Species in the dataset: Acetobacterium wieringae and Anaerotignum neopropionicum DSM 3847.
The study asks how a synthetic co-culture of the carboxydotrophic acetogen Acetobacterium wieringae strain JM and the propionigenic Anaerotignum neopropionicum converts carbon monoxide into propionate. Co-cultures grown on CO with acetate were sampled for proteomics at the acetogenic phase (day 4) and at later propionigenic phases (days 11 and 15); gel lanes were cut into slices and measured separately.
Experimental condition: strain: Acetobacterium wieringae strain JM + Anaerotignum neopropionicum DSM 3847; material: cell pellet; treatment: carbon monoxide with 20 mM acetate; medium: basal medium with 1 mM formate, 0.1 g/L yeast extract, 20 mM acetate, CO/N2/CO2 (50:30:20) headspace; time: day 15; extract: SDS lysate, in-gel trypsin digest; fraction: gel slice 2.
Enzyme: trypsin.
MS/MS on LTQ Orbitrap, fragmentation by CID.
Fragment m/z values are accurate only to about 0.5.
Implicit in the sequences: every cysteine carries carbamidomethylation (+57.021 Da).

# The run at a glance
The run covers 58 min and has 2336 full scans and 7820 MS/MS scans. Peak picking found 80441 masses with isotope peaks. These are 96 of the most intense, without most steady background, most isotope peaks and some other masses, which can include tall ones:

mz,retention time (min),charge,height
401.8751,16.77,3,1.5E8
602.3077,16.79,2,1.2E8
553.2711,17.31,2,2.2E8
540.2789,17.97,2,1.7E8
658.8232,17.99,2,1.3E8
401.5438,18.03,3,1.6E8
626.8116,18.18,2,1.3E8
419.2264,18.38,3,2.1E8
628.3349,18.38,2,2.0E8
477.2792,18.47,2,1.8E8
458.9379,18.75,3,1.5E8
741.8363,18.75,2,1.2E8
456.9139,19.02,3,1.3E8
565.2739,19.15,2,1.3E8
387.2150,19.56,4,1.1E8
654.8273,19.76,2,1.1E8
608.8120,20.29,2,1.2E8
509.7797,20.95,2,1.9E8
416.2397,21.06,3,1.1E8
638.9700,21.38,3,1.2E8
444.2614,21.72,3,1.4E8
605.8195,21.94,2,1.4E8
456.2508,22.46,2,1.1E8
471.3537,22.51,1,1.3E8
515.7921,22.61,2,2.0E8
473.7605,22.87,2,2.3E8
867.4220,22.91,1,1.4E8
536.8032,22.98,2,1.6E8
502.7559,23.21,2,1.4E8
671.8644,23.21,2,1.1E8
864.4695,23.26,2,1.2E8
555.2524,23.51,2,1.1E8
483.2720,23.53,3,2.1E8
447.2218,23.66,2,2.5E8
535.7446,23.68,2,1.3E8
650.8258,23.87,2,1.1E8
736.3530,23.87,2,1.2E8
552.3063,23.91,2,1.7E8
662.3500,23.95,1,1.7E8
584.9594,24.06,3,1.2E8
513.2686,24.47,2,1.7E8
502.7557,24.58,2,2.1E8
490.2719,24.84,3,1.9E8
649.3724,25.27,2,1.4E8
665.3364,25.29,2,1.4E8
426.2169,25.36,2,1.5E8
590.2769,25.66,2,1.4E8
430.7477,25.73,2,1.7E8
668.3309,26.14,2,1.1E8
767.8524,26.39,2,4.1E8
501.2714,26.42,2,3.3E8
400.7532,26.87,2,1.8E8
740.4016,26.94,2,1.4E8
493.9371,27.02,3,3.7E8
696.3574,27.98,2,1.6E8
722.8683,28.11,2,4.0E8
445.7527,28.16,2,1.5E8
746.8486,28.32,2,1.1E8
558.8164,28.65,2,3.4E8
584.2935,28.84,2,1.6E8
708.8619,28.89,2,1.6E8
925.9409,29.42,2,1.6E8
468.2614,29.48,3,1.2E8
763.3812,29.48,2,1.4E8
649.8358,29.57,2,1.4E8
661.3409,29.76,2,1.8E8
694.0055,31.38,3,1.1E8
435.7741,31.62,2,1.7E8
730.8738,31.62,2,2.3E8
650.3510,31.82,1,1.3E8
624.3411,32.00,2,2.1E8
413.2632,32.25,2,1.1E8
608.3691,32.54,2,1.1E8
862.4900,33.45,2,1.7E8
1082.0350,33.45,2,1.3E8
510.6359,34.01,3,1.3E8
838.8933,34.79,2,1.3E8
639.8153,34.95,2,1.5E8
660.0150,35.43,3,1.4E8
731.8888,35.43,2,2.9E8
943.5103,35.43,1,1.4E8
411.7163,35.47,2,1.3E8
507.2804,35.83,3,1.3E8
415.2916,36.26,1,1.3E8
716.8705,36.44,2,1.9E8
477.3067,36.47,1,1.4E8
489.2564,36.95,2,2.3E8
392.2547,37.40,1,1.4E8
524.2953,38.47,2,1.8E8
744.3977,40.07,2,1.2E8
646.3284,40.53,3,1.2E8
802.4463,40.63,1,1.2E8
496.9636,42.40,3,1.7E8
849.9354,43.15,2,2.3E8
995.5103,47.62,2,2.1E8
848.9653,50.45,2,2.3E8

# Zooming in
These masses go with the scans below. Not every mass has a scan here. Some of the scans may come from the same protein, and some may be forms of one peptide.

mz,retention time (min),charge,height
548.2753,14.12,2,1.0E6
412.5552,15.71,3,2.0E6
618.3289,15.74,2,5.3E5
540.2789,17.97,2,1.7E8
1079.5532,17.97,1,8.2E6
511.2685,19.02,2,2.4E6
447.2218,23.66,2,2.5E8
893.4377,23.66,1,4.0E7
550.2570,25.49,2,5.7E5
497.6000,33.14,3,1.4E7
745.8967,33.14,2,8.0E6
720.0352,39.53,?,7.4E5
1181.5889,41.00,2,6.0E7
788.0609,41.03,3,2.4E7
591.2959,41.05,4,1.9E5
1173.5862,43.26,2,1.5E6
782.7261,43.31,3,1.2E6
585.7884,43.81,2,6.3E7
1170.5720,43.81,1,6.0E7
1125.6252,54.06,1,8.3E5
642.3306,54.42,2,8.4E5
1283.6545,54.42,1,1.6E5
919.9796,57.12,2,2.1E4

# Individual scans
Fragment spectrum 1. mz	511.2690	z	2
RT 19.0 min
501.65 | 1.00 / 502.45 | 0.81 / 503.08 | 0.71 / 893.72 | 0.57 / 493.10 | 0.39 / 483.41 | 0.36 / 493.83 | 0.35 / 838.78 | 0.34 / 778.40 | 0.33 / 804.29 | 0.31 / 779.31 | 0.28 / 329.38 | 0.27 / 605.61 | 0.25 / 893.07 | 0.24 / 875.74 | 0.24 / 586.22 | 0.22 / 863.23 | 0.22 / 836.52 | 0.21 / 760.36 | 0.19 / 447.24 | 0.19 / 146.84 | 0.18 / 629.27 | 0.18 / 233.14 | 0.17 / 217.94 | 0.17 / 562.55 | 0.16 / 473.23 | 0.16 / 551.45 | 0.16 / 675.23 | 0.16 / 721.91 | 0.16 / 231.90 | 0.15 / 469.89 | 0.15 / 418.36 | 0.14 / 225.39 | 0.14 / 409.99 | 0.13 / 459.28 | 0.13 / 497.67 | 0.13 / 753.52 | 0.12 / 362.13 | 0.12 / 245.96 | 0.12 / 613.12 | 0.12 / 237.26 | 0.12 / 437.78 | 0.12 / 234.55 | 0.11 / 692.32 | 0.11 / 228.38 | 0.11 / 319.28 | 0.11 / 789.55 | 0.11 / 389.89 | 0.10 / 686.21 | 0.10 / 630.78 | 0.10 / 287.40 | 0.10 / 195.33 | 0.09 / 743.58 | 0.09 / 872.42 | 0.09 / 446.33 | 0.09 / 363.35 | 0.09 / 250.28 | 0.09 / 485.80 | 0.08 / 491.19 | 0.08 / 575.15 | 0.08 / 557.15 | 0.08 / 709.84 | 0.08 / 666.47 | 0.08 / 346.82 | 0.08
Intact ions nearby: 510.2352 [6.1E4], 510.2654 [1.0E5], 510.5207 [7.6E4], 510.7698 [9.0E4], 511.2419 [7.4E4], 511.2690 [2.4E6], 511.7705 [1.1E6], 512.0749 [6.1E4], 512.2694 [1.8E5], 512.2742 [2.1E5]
First choice: KNGFLDEAK (prob. 99%)
Source protein: Iron-containing alcohol dehydrogenase (FXB42_01820, A0A5D0WWM4, Acetobacterium wieringae)
Marked peaks:
y(1): 146.84
y(2): 217.94
b(4) or y(8)(2+): 447.24
p-NH3(2+): 503.08
y(5): 575.15
b(6): 675.23
b(7): 804.29

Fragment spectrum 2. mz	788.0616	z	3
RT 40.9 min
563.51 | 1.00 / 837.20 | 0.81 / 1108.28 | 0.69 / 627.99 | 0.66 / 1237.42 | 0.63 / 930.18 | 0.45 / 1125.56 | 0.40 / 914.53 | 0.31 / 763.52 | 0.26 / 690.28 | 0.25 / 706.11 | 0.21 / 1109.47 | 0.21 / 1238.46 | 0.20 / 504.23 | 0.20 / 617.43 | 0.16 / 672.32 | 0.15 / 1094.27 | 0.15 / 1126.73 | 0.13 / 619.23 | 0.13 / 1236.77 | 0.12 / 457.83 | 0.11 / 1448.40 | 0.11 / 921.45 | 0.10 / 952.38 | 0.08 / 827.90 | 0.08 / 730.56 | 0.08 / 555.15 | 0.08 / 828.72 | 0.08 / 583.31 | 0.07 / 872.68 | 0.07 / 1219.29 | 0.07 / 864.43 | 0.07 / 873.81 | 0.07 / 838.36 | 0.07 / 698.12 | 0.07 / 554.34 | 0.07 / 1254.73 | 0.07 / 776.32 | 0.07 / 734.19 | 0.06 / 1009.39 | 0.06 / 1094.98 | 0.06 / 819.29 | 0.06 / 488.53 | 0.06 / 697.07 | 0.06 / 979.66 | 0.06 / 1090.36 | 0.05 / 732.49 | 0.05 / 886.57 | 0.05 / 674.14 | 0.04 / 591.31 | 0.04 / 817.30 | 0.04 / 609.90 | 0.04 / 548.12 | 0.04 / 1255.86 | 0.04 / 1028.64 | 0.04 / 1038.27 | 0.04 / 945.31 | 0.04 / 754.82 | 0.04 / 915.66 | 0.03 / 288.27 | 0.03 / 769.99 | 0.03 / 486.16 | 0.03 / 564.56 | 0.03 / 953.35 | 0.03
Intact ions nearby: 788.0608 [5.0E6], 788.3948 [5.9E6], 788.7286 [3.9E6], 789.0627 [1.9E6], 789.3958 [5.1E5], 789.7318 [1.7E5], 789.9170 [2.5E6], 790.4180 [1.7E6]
First choice: AGM[+15.9949]EVSVFDGVEPNPSIETVIR (prob. 99%)
Source protein: Iron-containing alcohol dehydrogenase (FXB42_01820, A0A5D0WWM4, Acetobacterium wieringae)
Marked peaks:
y(2): 288.27
y(8)(2+): 457.83
b(5)-H2O: 486.16
b(5): 504.23
y(10)(2+): 563.51
b(6): 591.31
y(5): 617.43
y(11)(2+): 627.99
b(7)-H2O: 672.32
b(7): 690.28
y(13)(2+): 706.11
y(6): 730.56
y(14)(2+): 763.52
b(8)-H2O: 819.29
y(15)(2+) or b(8): 837.20
b(17)-H2O(2+): 864.43
y(16)(2+): 886.57
y(8): 914.53
y(8) M+1: 915.66
y(17)-NH3(2+) or y(17)-H2O(2+): 921.45
y(17)(2+): 930.18
b(9): 952.38
b(9) M+1: 953.35
b(10): 1009.39
y(9): 1028.64
b(21)(2+): 1094.27
b(11): 1108.28
b(11) M+1: 1109.47
y(10): 1125.56
y(10) M+1: 1126.73
b(12): 1237.42
b(12) M+1: 1238.46
y(11): 1254.73
y(11) M+1: 1255.86
b(14): 1448.40

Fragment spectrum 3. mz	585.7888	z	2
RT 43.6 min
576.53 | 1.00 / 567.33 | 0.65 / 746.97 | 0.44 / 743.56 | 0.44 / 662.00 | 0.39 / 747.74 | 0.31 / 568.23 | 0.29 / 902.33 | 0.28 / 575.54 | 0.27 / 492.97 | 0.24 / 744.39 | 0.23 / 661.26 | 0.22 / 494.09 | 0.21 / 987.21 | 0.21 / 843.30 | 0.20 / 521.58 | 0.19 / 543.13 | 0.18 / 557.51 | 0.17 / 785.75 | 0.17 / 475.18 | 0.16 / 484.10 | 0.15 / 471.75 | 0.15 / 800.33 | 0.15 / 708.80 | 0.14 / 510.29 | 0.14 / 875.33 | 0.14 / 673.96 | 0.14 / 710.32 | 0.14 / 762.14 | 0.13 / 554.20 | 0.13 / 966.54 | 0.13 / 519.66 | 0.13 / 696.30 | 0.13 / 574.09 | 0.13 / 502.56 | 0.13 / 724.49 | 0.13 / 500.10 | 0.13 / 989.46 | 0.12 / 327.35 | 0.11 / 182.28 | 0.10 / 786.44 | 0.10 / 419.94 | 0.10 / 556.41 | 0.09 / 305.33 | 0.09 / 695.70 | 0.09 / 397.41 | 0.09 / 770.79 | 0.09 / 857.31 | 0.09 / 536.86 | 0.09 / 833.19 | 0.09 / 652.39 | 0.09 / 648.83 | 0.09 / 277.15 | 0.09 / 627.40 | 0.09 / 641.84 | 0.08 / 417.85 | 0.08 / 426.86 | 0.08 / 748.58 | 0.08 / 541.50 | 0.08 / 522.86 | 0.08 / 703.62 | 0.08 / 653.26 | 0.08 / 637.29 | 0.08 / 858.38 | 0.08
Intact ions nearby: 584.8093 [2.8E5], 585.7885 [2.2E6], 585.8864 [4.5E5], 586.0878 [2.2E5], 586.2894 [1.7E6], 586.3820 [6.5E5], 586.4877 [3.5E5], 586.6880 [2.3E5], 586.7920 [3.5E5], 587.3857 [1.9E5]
First choice: DIVFGEGALSY (prob. 95%)
Source protein: Iron-containing alcohol dehydrogenase (FXB42_01820, A0A5D0WWM4, Acetobacterium wieringae)
Marked peaks:
b(4): 475.18
y(5): 510.29
p-H2O(2+): 576.53
b(6): 661.26
y(7): 696.30
y(8): 843.30
b(9): 902.33
b(10): 989.46

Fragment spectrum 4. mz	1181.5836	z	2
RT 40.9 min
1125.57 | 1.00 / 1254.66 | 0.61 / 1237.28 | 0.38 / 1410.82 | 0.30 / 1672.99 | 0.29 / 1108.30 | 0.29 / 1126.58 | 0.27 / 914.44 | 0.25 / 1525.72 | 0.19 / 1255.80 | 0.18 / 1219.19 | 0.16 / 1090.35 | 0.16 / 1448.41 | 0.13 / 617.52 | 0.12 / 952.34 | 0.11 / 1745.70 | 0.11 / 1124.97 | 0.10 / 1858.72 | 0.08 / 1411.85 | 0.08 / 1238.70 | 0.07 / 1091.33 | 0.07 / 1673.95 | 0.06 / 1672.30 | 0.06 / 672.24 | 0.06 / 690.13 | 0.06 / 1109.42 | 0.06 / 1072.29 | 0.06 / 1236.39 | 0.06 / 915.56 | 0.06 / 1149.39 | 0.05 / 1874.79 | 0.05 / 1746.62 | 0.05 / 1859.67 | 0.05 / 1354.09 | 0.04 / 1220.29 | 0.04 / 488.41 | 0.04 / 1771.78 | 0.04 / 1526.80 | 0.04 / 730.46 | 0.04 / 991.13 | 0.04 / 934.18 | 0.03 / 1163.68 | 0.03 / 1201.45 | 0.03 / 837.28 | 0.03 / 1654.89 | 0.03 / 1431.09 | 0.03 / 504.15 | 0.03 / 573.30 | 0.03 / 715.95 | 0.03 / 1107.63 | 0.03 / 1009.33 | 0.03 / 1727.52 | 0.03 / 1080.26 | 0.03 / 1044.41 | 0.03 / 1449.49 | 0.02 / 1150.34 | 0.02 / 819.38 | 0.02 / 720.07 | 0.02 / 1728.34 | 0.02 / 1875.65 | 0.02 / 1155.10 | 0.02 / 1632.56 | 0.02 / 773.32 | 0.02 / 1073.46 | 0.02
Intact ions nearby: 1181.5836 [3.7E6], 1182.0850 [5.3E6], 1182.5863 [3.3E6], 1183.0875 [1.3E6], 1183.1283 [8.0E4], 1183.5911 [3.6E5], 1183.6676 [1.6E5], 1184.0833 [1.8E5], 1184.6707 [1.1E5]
The same neutral mass as scan 2, at another charge and at about the same time. The peaks in common include that scan's b(11), b(12), b(14), y(5), y(6), y(8), y(10) and y(11).
First choice: AGM[+15.9949]EVSVFDGVEPNPSIETVIR (prob. 99%)
Source protein: Iron-containing alcohol dehydrogenase (FXB42_01820, A0A5D0WWM4, Acetobacterium wieringae)
Marked peaks:
y(4): 488.41
b(5): 504.15
b(6)-H2O: 573.30
y(5): 617.52
b(7)-H2O: 672.24
b(7): 690.13
y(6): 730.46
b(8)-H2O: 819.38
b(8): 837.28
y(8): 914.44
y(8) M+1: 915.56
b(9)-H2O: 934.18
b(9): 952.34
b(10): 1009.33
b(11)-H2O: 1090.35
b(11)-H2O M+1: 1091.33
y(10)-H2O: 1107.63
b(11): 1108.30
b(11) M+1: 1109.42
y(10): 1125.57
y(10) M+1: 1126.58
b(12): 1237.28
y(11): 1254.66
y(11) M+1: 1255.80
y(13): 1410.82
y(13) M+1: 1411.85
b(14): 1448.41
b(14) M+1: 1449.49
y(14): 1525.72
y(14) M+1: 1526.80
b(16): 1632.56
y(15)-H2O: 1654.89
y(15): 1672.99
y(15) M+1: 1673.95
b(17): 1745.70
b(17) M+1: 1746.62
y(16): 1771.78
b(18): 1874.79
b(18) M+1: 1875.65

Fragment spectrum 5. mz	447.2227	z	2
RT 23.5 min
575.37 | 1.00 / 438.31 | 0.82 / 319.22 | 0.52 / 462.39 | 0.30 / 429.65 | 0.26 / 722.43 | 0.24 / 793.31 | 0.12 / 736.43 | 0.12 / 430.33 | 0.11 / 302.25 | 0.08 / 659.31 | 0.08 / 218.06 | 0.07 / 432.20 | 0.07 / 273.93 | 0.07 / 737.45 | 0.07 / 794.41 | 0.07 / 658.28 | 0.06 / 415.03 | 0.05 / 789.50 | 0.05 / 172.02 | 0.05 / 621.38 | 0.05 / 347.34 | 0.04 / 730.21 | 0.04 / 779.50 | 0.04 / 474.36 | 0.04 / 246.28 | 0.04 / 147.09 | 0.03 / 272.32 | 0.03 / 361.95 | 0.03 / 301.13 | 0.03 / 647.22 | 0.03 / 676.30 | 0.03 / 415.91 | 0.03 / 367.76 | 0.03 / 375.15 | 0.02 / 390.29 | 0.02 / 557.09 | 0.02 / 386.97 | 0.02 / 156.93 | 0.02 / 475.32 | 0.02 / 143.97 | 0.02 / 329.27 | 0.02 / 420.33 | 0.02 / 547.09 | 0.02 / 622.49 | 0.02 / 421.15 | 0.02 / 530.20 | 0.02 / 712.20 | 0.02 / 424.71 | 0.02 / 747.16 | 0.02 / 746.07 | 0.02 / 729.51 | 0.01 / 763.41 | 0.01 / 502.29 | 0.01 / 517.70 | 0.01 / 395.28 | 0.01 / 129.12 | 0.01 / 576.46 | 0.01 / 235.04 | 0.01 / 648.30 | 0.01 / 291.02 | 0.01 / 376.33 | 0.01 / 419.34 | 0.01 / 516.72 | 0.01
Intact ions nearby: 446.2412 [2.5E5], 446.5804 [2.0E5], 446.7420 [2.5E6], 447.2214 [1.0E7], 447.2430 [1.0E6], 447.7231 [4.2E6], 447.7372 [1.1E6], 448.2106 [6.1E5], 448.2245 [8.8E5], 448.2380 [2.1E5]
Compared with scan 1, the neutral mass is about 128.09 Da lighter. The peaks in common include that scan's y(1), y(2) and y(5). Shifted by that mass: that scan's b(7) to 676.30 (b(6) here).
First choice: NGFLDEAK (prob. 99%)
Source protein: Iron-containing alcohol dehydrogenase (FXB42_01820, A0A5D0WWM4, Acetobacterium wieringae)
Marked peaks:
y(1): 147.09
b(2): 172.02
y(2): 218.06
b(3)-H2O: 301.13
b(3)-NH3: 302.25
b(3): 319.22
y(3): 347.34
y(6)(2+): 361.95
y(7)(2+): 390.29
b(4): 432.20
p-H2O(2+): 438.31
y(4): 462.39
y(5): 575.37
y(5) M+1: 576.46
b(6)-H2O: 658.28
b(6)-NH3: 659.31
b(6): 676.30
y(6): 722.43
y(7): 779.50

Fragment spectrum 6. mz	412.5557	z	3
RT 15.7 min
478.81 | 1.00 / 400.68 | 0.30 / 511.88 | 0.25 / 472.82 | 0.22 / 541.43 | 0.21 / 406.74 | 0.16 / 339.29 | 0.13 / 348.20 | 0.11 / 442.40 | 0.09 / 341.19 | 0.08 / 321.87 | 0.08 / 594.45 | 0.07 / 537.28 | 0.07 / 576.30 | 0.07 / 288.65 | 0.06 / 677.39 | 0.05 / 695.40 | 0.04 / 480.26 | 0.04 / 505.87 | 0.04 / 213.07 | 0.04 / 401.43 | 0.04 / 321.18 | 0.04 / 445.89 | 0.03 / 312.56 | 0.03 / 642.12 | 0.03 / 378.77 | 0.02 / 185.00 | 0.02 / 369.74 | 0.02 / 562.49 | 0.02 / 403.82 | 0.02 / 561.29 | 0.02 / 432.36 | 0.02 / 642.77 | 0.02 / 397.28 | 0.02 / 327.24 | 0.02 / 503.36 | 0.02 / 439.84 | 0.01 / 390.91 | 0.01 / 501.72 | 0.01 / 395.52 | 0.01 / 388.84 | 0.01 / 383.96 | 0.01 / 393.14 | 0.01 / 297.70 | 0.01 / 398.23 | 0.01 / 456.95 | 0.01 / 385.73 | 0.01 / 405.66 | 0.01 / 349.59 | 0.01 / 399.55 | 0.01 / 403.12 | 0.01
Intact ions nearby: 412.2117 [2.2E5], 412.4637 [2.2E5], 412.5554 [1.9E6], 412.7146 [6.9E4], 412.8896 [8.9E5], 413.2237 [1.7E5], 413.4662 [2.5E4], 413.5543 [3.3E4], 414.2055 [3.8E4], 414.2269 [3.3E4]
First choice: RATLVTGGSSMR (prob. 99%)
Source protein: Iron-containing alcohol dehydrogenase (FXB42_01820, A0A5D0WWM4, Acetobacterium wieringae)
Marked peaks:
b(6)(2+): 321.87
y(7)-H2O(2+): 339.29
y(7)(2+): 348.20
b(8)-H2O(2+): 369.74
b(8)(2+): 378.77
p-H2O(3+): 406.74
b(4): 442.40
y(4): 480.26
y(5): 537.28
b(5): 541.43
y(6)-H2O: 576.30
y(6): 594.45
y(7)-H2O: 677.39
y(7): 695.40

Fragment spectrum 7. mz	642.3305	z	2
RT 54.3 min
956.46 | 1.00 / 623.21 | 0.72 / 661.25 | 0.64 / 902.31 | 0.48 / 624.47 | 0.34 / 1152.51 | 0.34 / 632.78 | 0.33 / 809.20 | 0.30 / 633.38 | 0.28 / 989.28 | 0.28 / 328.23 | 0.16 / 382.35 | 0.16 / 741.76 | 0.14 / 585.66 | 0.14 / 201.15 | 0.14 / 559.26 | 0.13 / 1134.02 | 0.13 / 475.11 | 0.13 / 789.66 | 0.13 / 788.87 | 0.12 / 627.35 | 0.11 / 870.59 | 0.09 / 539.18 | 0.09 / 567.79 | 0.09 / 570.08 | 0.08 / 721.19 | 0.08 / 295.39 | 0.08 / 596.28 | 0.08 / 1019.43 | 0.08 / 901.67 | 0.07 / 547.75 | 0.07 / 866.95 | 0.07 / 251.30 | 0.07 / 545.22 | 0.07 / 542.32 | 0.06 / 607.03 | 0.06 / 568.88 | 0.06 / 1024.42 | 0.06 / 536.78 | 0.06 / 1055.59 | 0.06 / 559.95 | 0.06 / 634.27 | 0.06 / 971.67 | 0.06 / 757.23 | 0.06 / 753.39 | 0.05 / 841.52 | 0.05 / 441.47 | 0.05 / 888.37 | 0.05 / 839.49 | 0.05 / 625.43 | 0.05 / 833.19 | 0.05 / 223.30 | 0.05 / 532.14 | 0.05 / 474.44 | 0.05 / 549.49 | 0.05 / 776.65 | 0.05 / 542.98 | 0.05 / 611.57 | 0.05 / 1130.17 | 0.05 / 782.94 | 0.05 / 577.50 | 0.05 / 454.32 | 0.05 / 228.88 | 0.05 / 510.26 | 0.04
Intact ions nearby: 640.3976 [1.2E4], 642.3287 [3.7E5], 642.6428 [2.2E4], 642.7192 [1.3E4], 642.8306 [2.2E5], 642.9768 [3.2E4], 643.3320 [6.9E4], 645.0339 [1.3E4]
Relative to scan 3, the neutral mass is about 113.08 Da heavier. Recurring here: that scan's b(4), b(6), b(9) and b(10). Shifted by that mass: that scan's y(5) to 623.21 (y(6) here), y(7) to 809.20 (y(8) here), y(8) to 956.46 (y(9) here).
First choice: DIVFGEGALSYL (prob. 99%)
Source protein: Iron-containing alcohol dehydrogenase (FXB42_01820, A0A5D0WWM4, Acetobacterium wieringae)
Marked peaks:
a(2): 201.15
b(2): 228.88
b(3): 328.23
y(3): 382.35
b(4): 475.11
b(5): 532.14
y(6): 623.21
p-H2O(2+): 633.38
b(6): 661.25
y(8): 809.20
b(9): 902.31
y(9): 956.46
b(10): 989.28
y(10): 1055.59
b(11): 1152.51

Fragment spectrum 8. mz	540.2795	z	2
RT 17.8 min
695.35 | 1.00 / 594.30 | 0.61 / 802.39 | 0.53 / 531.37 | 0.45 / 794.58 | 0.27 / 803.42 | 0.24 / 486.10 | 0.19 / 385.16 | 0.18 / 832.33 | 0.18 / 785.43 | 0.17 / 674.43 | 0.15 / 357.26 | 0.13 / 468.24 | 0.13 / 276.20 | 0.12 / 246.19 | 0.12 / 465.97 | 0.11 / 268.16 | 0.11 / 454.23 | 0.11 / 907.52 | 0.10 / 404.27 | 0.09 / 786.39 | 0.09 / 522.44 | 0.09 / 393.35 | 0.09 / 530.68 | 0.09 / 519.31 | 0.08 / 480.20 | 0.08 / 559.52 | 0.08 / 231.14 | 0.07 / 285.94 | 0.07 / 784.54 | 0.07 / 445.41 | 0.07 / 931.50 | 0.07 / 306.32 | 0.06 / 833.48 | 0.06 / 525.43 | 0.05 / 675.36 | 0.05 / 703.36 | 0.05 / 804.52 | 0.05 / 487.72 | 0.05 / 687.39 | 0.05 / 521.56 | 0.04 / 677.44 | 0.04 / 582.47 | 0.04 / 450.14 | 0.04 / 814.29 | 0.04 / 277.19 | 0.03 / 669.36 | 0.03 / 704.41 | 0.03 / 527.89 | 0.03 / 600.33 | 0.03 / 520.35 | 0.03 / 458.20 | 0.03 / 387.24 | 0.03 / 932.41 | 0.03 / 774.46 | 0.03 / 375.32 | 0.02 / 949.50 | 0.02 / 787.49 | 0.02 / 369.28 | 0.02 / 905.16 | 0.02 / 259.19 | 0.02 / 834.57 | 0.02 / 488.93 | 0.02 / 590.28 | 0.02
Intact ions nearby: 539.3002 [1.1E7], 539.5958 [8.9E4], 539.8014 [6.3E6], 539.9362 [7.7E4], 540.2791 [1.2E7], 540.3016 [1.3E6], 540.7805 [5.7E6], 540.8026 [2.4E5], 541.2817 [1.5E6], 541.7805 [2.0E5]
Relative to scan 6, the neutral mass is about 156.10 Da lighter. Shared peaks include that scan's y(4), y(6) and y(7). Moved by the same mass: that scan's b(5) to 385.16 (b(4) here).
First choice: ATLVTGGSSMR (prob. 99%)
Source protein: Iron-containing alcohol dehydrogenase (FXB42_01820, A0A5D0WWM4, Acetobacterium wieringae)
Marked peaks:
b(3)-H2O: 268.16
y(2): 306.32
a(4): 357.26
b(4): 385.16
y(3): 393.35
y(9)(2+): 454.23
b(5)-H2O: 468.24
y(4): 480.20
b(5): 486.10
y(5)-H2O: 519.31
b(6)-H2O: 525.43
p-H2O(2+): 531.37
b(7)-H2O: 582.47
y(6): 594.30
b(7): 600.33
b(8)-H2O: 669.36
y(7)-H2O: 677.44
b(8): 687.39
y(7): 695.35
b(9): 774.46
y(8): 794.58
y(9): 907.52

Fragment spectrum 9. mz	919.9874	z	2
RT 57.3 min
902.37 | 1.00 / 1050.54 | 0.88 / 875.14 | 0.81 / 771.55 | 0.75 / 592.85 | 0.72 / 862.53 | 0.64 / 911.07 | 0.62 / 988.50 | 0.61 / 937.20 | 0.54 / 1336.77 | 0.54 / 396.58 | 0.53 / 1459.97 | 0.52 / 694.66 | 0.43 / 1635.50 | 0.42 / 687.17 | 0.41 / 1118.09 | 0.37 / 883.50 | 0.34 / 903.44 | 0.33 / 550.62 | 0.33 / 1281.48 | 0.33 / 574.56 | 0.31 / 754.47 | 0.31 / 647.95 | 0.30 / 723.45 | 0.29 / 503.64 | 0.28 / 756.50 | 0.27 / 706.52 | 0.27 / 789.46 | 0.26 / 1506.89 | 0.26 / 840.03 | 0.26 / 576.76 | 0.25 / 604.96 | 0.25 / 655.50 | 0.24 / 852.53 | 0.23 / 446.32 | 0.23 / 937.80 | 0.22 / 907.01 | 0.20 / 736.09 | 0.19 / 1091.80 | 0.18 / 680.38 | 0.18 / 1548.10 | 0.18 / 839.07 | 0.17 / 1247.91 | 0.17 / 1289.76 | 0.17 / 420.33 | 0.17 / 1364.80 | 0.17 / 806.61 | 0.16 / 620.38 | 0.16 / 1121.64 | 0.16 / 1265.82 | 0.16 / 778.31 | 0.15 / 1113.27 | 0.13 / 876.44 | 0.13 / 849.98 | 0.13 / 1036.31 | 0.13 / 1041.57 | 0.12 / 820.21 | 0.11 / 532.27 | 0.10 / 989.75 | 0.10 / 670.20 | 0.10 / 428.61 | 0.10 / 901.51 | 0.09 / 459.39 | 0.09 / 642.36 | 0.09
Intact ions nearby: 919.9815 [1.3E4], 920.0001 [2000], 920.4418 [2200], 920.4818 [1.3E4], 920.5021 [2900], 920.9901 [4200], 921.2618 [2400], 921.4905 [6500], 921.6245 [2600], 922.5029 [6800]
Relative to scan 7, this peptide measures about 555.31 Da heavier. The peaks in common include that scan's b(5) and b(9). Shifted by that mass: scan 7's y(3) to 937.20 (y(9) here), y(8) to 1364.80 (y(14) here).
First choice: DIVFGEGALSYLAGLEGK (prob. 99%)
Source protein: Iron-containing alcohol dehydrogenase (FXB42_01820, A0A5D0WWM4, Acetobacterium wieringae)
Marked peaks:
y(4): 446.32
b(5): 532.27
y(7): 687.17
y(15)(2+): 756.50
b(8): 789.46
y(17)(2+): 862.53
b(9): 902.37
b(9) M+1: 903.44
p-H2O(2+): 911.07
y(9): 937.20
y(10): 1050.54
y(11): 1121.64
b(12): 1265.82
b(13): 1336.77
y(14): 1364.80
b(15): 1506.89

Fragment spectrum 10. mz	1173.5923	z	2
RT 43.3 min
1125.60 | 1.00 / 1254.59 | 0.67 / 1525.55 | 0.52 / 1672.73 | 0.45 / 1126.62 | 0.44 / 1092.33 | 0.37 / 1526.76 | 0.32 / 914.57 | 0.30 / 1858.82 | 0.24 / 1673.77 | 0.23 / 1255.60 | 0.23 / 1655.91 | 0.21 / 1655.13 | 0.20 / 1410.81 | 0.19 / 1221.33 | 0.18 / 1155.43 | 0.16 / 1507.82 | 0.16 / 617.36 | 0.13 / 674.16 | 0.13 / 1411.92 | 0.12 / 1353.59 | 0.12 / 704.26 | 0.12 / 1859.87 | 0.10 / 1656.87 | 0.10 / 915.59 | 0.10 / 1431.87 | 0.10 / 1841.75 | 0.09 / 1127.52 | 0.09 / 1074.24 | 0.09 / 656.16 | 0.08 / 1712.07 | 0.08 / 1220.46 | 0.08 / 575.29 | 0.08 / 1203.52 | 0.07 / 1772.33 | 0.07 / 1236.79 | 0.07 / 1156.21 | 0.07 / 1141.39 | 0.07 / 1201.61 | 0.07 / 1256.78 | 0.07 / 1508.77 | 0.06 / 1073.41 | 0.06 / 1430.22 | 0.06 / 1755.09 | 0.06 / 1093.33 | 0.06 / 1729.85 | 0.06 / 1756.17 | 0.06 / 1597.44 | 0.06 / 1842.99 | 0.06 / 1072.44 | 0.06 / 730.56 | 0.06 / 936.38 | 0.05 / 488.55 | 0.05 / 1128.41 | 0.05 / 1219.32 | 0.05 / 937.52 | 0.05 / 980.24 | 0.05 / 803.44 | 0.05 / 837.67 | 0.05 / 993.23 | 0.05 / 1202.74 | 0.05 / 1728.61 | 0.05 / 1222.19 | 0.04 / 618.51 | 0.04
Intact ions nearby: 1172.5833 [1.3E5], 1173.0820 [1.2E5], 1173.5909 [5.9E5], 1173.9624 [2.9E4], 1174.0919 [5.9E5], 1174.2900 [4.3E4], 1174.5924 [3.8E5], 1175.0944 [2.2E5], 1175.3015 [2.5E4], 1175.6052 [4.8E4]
Relative to scan 4, this peptide measures about 15.98 Da lighter. Recurring here: scan 4's y(5), y(6), y(8), y(10), y(11), y(13), y(14) and y(15). Moved by the same mass: scan 4's b(7) to 674.16, b(9) to 936.38, b(10) to 993.23, b(11) to 1092.33, b(12) to 1221.33.
First choice: AGMEVSVFDGVEPNPSIETVIR (prob. 99%)
Source protein: Iron-containing alcohol dehydrogenase (FXB42_01820, A0A5D0WWM4, Acetobacterium wieringae)
Marked peaks:
b(6): 575.29
y(5): 617.36
y(5) M+1: 618.51
b(7)-H2O: 656.16
b(7): 674.16
y(6): 730.56
b(8)-H2O: 803.44
y(8): 914.57
y(8) M+1: 915.59
b(9): 936.38
b(10): 993.23
b(11)-H2O: 1074.24
b(11): 1092.33
b(11) M+1: 1093.33
y(10): 1125.60
y(10) M+1: 1126.62
b(12)-H2O: 1203.52
b(12): 1221.33
b(12) M+1: 1222.19
y(11): 1254.59
y(11) M+1: 1255.60
y(12): 1353.59
y(13): 1410.81
y(13) M+1: 1411.92
y(14): 1525.55
y(15): 1672.73
y(15) M+1: 1673.77
b(17): 1729.85
b(18)-NH3 or y(17)-NH3: 1841.75
y(17) or b(18): 1858.82

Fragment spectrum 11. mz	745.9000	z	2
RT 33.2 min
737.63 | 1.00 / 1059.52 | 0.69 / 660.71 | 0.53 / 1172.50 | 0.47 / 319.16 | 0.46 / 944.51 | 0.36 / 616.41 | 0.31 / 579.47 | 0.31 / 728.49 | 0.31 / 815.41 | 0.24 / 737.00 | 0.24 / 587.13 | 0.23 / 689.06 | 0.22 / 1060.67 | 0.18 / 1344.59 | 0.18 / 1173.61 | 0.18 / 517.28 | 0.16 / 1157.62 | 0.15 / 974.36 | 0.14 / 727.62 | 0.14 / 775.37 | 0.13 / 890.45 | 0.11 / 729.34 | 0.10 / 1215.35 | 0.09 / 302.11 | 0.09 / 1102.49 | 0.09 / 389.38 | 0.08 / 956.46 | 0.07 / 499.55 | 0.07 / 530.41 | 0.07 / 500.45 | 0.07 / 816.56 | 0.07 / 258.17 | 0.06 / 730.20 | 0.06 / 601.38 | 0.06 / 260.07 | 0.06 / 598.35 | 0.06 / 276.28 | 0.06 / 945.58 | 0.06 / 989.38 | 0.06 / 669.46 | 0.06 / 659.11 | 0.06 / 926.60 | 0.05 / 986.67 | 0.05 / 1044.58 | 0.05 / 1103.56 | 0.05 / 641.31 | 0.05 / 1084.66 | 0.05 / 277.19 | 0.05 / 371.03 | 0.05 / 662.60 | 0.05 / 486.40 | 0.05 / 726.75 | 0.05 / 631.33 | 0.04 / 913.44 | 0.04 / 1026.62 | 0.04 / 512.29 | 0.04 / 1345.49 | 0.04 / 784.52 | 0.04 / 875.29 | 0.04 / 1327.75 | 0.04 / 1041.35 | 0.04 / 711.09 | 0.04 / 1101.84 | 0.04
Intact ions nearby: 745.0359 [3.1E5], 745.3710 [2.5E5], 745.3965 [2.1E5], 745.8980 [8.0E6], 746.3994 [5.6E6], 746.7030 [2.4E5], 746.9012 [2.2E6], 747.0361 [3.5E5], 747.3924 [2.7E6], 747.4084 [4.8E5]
Relative to scan 5, the neutral mass is about 597.35 Da heavier. Shared peaks include that scan's b(3). Shifted by that mass, divided by the ion's charge: that scan's y(2) to 815.41 (y(7) here), y(3) to 944.51 (y(8) here), y(4) to 1059.52 (y(9) here), y(5) to 1172.50 (y(10) here), y(6)(2+) to 660.71 (y(11)(2+) here).
First choice: NGFLDEAKVQLEK (prob. 99%)
Source protein: Iron-containing alcohol dehydrogenase (FXB42_01820, A0A5D0WWM4, Acetobacterium wieringae)
Marked peaks:
y(2)-H2O: 258.17
y(2): 276.28
b(3)-NH3: 302.11
b(3): 319.16
y(3): 389.38
y(4): 517.28
y(10)(2+): 587.13
y(5)-H2O: 598.35
y(5): 616.41
b(6)-NH3: 659.11
y(11)(2+): 660.71
y(12)(2+): 689.06
p-H2O(2+): 737.00
p-NH3(2+): 737.63
y(7): 815.41
y(7) M+1: 816.56
b(8): 875.29
y(8)-H2O: 926.60
y(8): 944.51
y(8) M+1: 945.58
b(9)-H2O: 956.46
b(9): 974.36
y(9)-H2O: 1041.35
y(9): 1059.52
y(9) M+1: 1060.67
b(10)-H2O: 1084.66
b(10): 1102.49
b(10) M+1: 1103.56
y(10): 1172.50
y(10) M+1: 1173.61
b(11): 1215.35
b(12): 1344.59
b(12) M+1: 1345.49

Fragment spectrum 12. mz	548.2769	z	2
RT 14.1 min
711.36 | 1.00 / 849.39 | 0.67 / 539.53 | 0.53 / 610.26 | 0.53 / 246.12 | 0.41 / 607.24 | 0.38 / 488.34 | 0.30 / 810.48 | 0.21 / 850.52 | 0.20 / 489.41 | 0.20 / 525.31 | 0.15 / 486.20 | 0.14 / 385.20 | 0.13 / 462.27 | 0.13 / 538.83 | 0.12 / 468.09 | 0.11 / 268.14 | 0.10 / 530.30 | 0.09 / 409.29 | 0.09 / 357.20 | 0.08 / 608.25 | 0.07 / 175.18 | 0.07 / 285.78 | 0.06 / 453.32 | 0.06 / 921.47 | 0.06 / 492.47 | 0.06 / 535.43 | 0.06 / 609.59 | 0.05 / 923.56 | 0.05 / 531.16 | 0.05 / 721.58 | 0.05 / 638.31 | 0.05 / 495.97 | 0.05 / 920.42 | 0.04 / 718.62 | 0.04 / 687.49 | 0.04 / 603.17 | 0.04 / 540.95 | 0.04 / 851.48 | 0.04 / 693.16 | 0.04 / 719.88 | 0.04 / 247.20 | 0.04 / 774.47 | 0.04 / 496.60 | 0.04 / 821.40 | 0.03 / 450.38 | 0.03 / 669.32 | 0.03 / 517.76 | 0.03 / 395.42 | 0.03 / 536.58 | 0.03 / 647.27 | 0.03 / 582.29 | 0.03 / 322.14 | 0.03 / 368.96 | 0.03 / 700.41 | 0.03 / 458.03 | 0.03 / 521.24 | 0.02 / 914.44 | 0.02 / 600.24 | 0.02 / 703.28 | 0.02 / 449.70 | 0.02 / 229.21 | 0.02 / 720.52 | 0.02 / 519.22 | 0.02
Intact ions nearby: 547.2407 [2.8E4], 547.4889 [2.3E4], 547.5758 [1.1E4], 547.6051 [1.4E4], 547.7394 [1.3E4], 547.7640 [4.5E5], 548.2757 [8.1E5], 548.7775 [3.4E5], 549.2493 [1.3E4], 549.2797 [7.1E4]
Relative to scan 8, this peptide measures about 15.99 Da heavier. The peaks in common include scan 8's b(4), b(5), b(7), b(8) and b(9). Shifted by that mass: scan 8's y(2) to 322.14, y(3) to 409.29, y(6) to 610.26, y(7) to 711.36, y(8) to 810.48.
First choice: ATLVTGGSSM[+15.9949]R (prob. 99%)
Source protein: Iron-containing alcohol dehydrogenase (FXB42_01820, A0A5D0WWM4, Acetobacterium wieringae)
Marked peaks:
y(1): 175.18
b(3)-H2O: 268.14
y(2): 322.14
a(4): 357.20
b(4): 385.20
y(3): 409.29
y(9)(2+): 462.27
b(5): 486.20
b(6)-H2O: 525.31
p-H2O(2+): 539.53
b(7)-H2O: 582.29
b(7): 600.24
y(6): 610.26
b(8)-H2O: 669.32
b(8): 687.49
y(7): 711.36
b(9): 774.47
y(8): 810.48
b(10): 921.47
y(9): 923.56

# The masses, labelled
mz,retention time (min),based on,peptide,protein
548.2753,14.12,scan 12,ATLVTGGSSM[+15.9949]R,Iron-containing alcohol dehydrogenase (A0A5D0WWM4)
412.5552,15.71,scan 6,RATLVTGGSSMR,Iron-containing alcohol dehydrogenase (A0A5D0WWM4)
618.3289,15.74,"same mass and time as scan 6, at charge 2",RATLVTGGSSMR,Iron-containing alcohol dehydrogenase (A0A5D0WWM4)
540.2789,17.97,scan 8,ATLVTGGSSMR,Iron-containing alcohol dehydrogenase (A0A5D0WWM4)
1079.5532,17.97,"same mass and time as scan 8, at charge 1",ATLVTGGSSMR,Iron-containing alcohol dehydrogenase (A0A5D0WWM4)
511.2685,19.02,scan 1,KNGFLDEAK,Iron-containing alcohol dehydrogenase (A0A5D0WWM4)
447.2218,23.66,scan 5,NGFLDEAK,Iron-containing alcohol dehydrogenase (A0A5D0WWM4)
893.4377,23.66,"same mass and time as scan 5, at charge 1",NGFLDEAK,Iron-containing alcohol dehydrogenase (A0A5D0WWM4)
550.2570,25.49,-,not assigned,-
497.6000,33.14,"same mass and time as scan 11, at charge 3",NGFLDEAKVQLEK,Iron-containing alcohol dehydrogenase (A0A5D0WWM4)
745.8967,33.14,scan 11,NGFLDEAKVQLEK,Iron-containing alcohol dehydrogenase (A0A5D0WWM4)
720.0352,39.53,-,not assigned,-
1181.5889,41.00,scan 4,AGM[+15.9949]EVSVFDGVEPNPSIETVIR,Iron-containing alcohol dehydrogenase (A0A5D0WWM4)
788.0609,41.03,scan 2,AGM[+15.9949]EVSVFDGVEPNPSIETVIR,Iron-containing alcohol dehydrogenase (A0A5D0WWM4)
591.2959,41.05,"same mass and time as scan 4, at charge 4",AGM[+15.9949]EVSVFDGVEPNPSIETVIR,Iron-containing alcohol dehydrogenase (A0A5D0WWM4)
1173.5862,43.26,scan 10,AGMEVSVFDGVEPNPSIETVIR,Iron-containing alcohol dehydrogenase (A0A5D0WWM4)
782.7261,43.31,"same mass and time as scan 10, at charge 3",AGMEVSVFDGVEPNPSIETVIR,Iron-containing alcohol dehydrogenase (A0A5D0WWM4)
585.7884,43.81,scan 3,DIVFGEGALSY,Iron-containing alcohol dehydrogenase (A0A5D0WWM4)
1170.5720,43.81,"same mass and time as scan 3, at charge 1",DIVFGEGALSY,Iron-containing alcohol dehydrogenase (A0A5D0WWM4)
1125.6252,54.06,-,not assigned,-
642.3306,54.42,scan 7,DIVFGEGALSYL,Iron-containing alcohol dehydrogenase (A0A5D0WWM4)
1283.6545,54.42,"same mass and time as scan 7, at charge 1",DIVFGEGALSYL,Iron-containing alcohol dehydrogenase (A0A5D0WWM4)
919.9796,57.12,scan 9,DIVFGEGALSYLAGLEGK,Iron-containing alcohol dehydrogenase (A0A5D0WWM4)

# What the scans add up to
- Scans 1, 2, 3, 4, 5, 6, 7, 8, 9, 10, 11 and 12: 9 peptides of Iron-containing alcohol dehydrogenase (FXB42_01820, A0A5D0WWM4, Acetobacterium wieringae). These scans cover residues 11-76 of its 385 residues.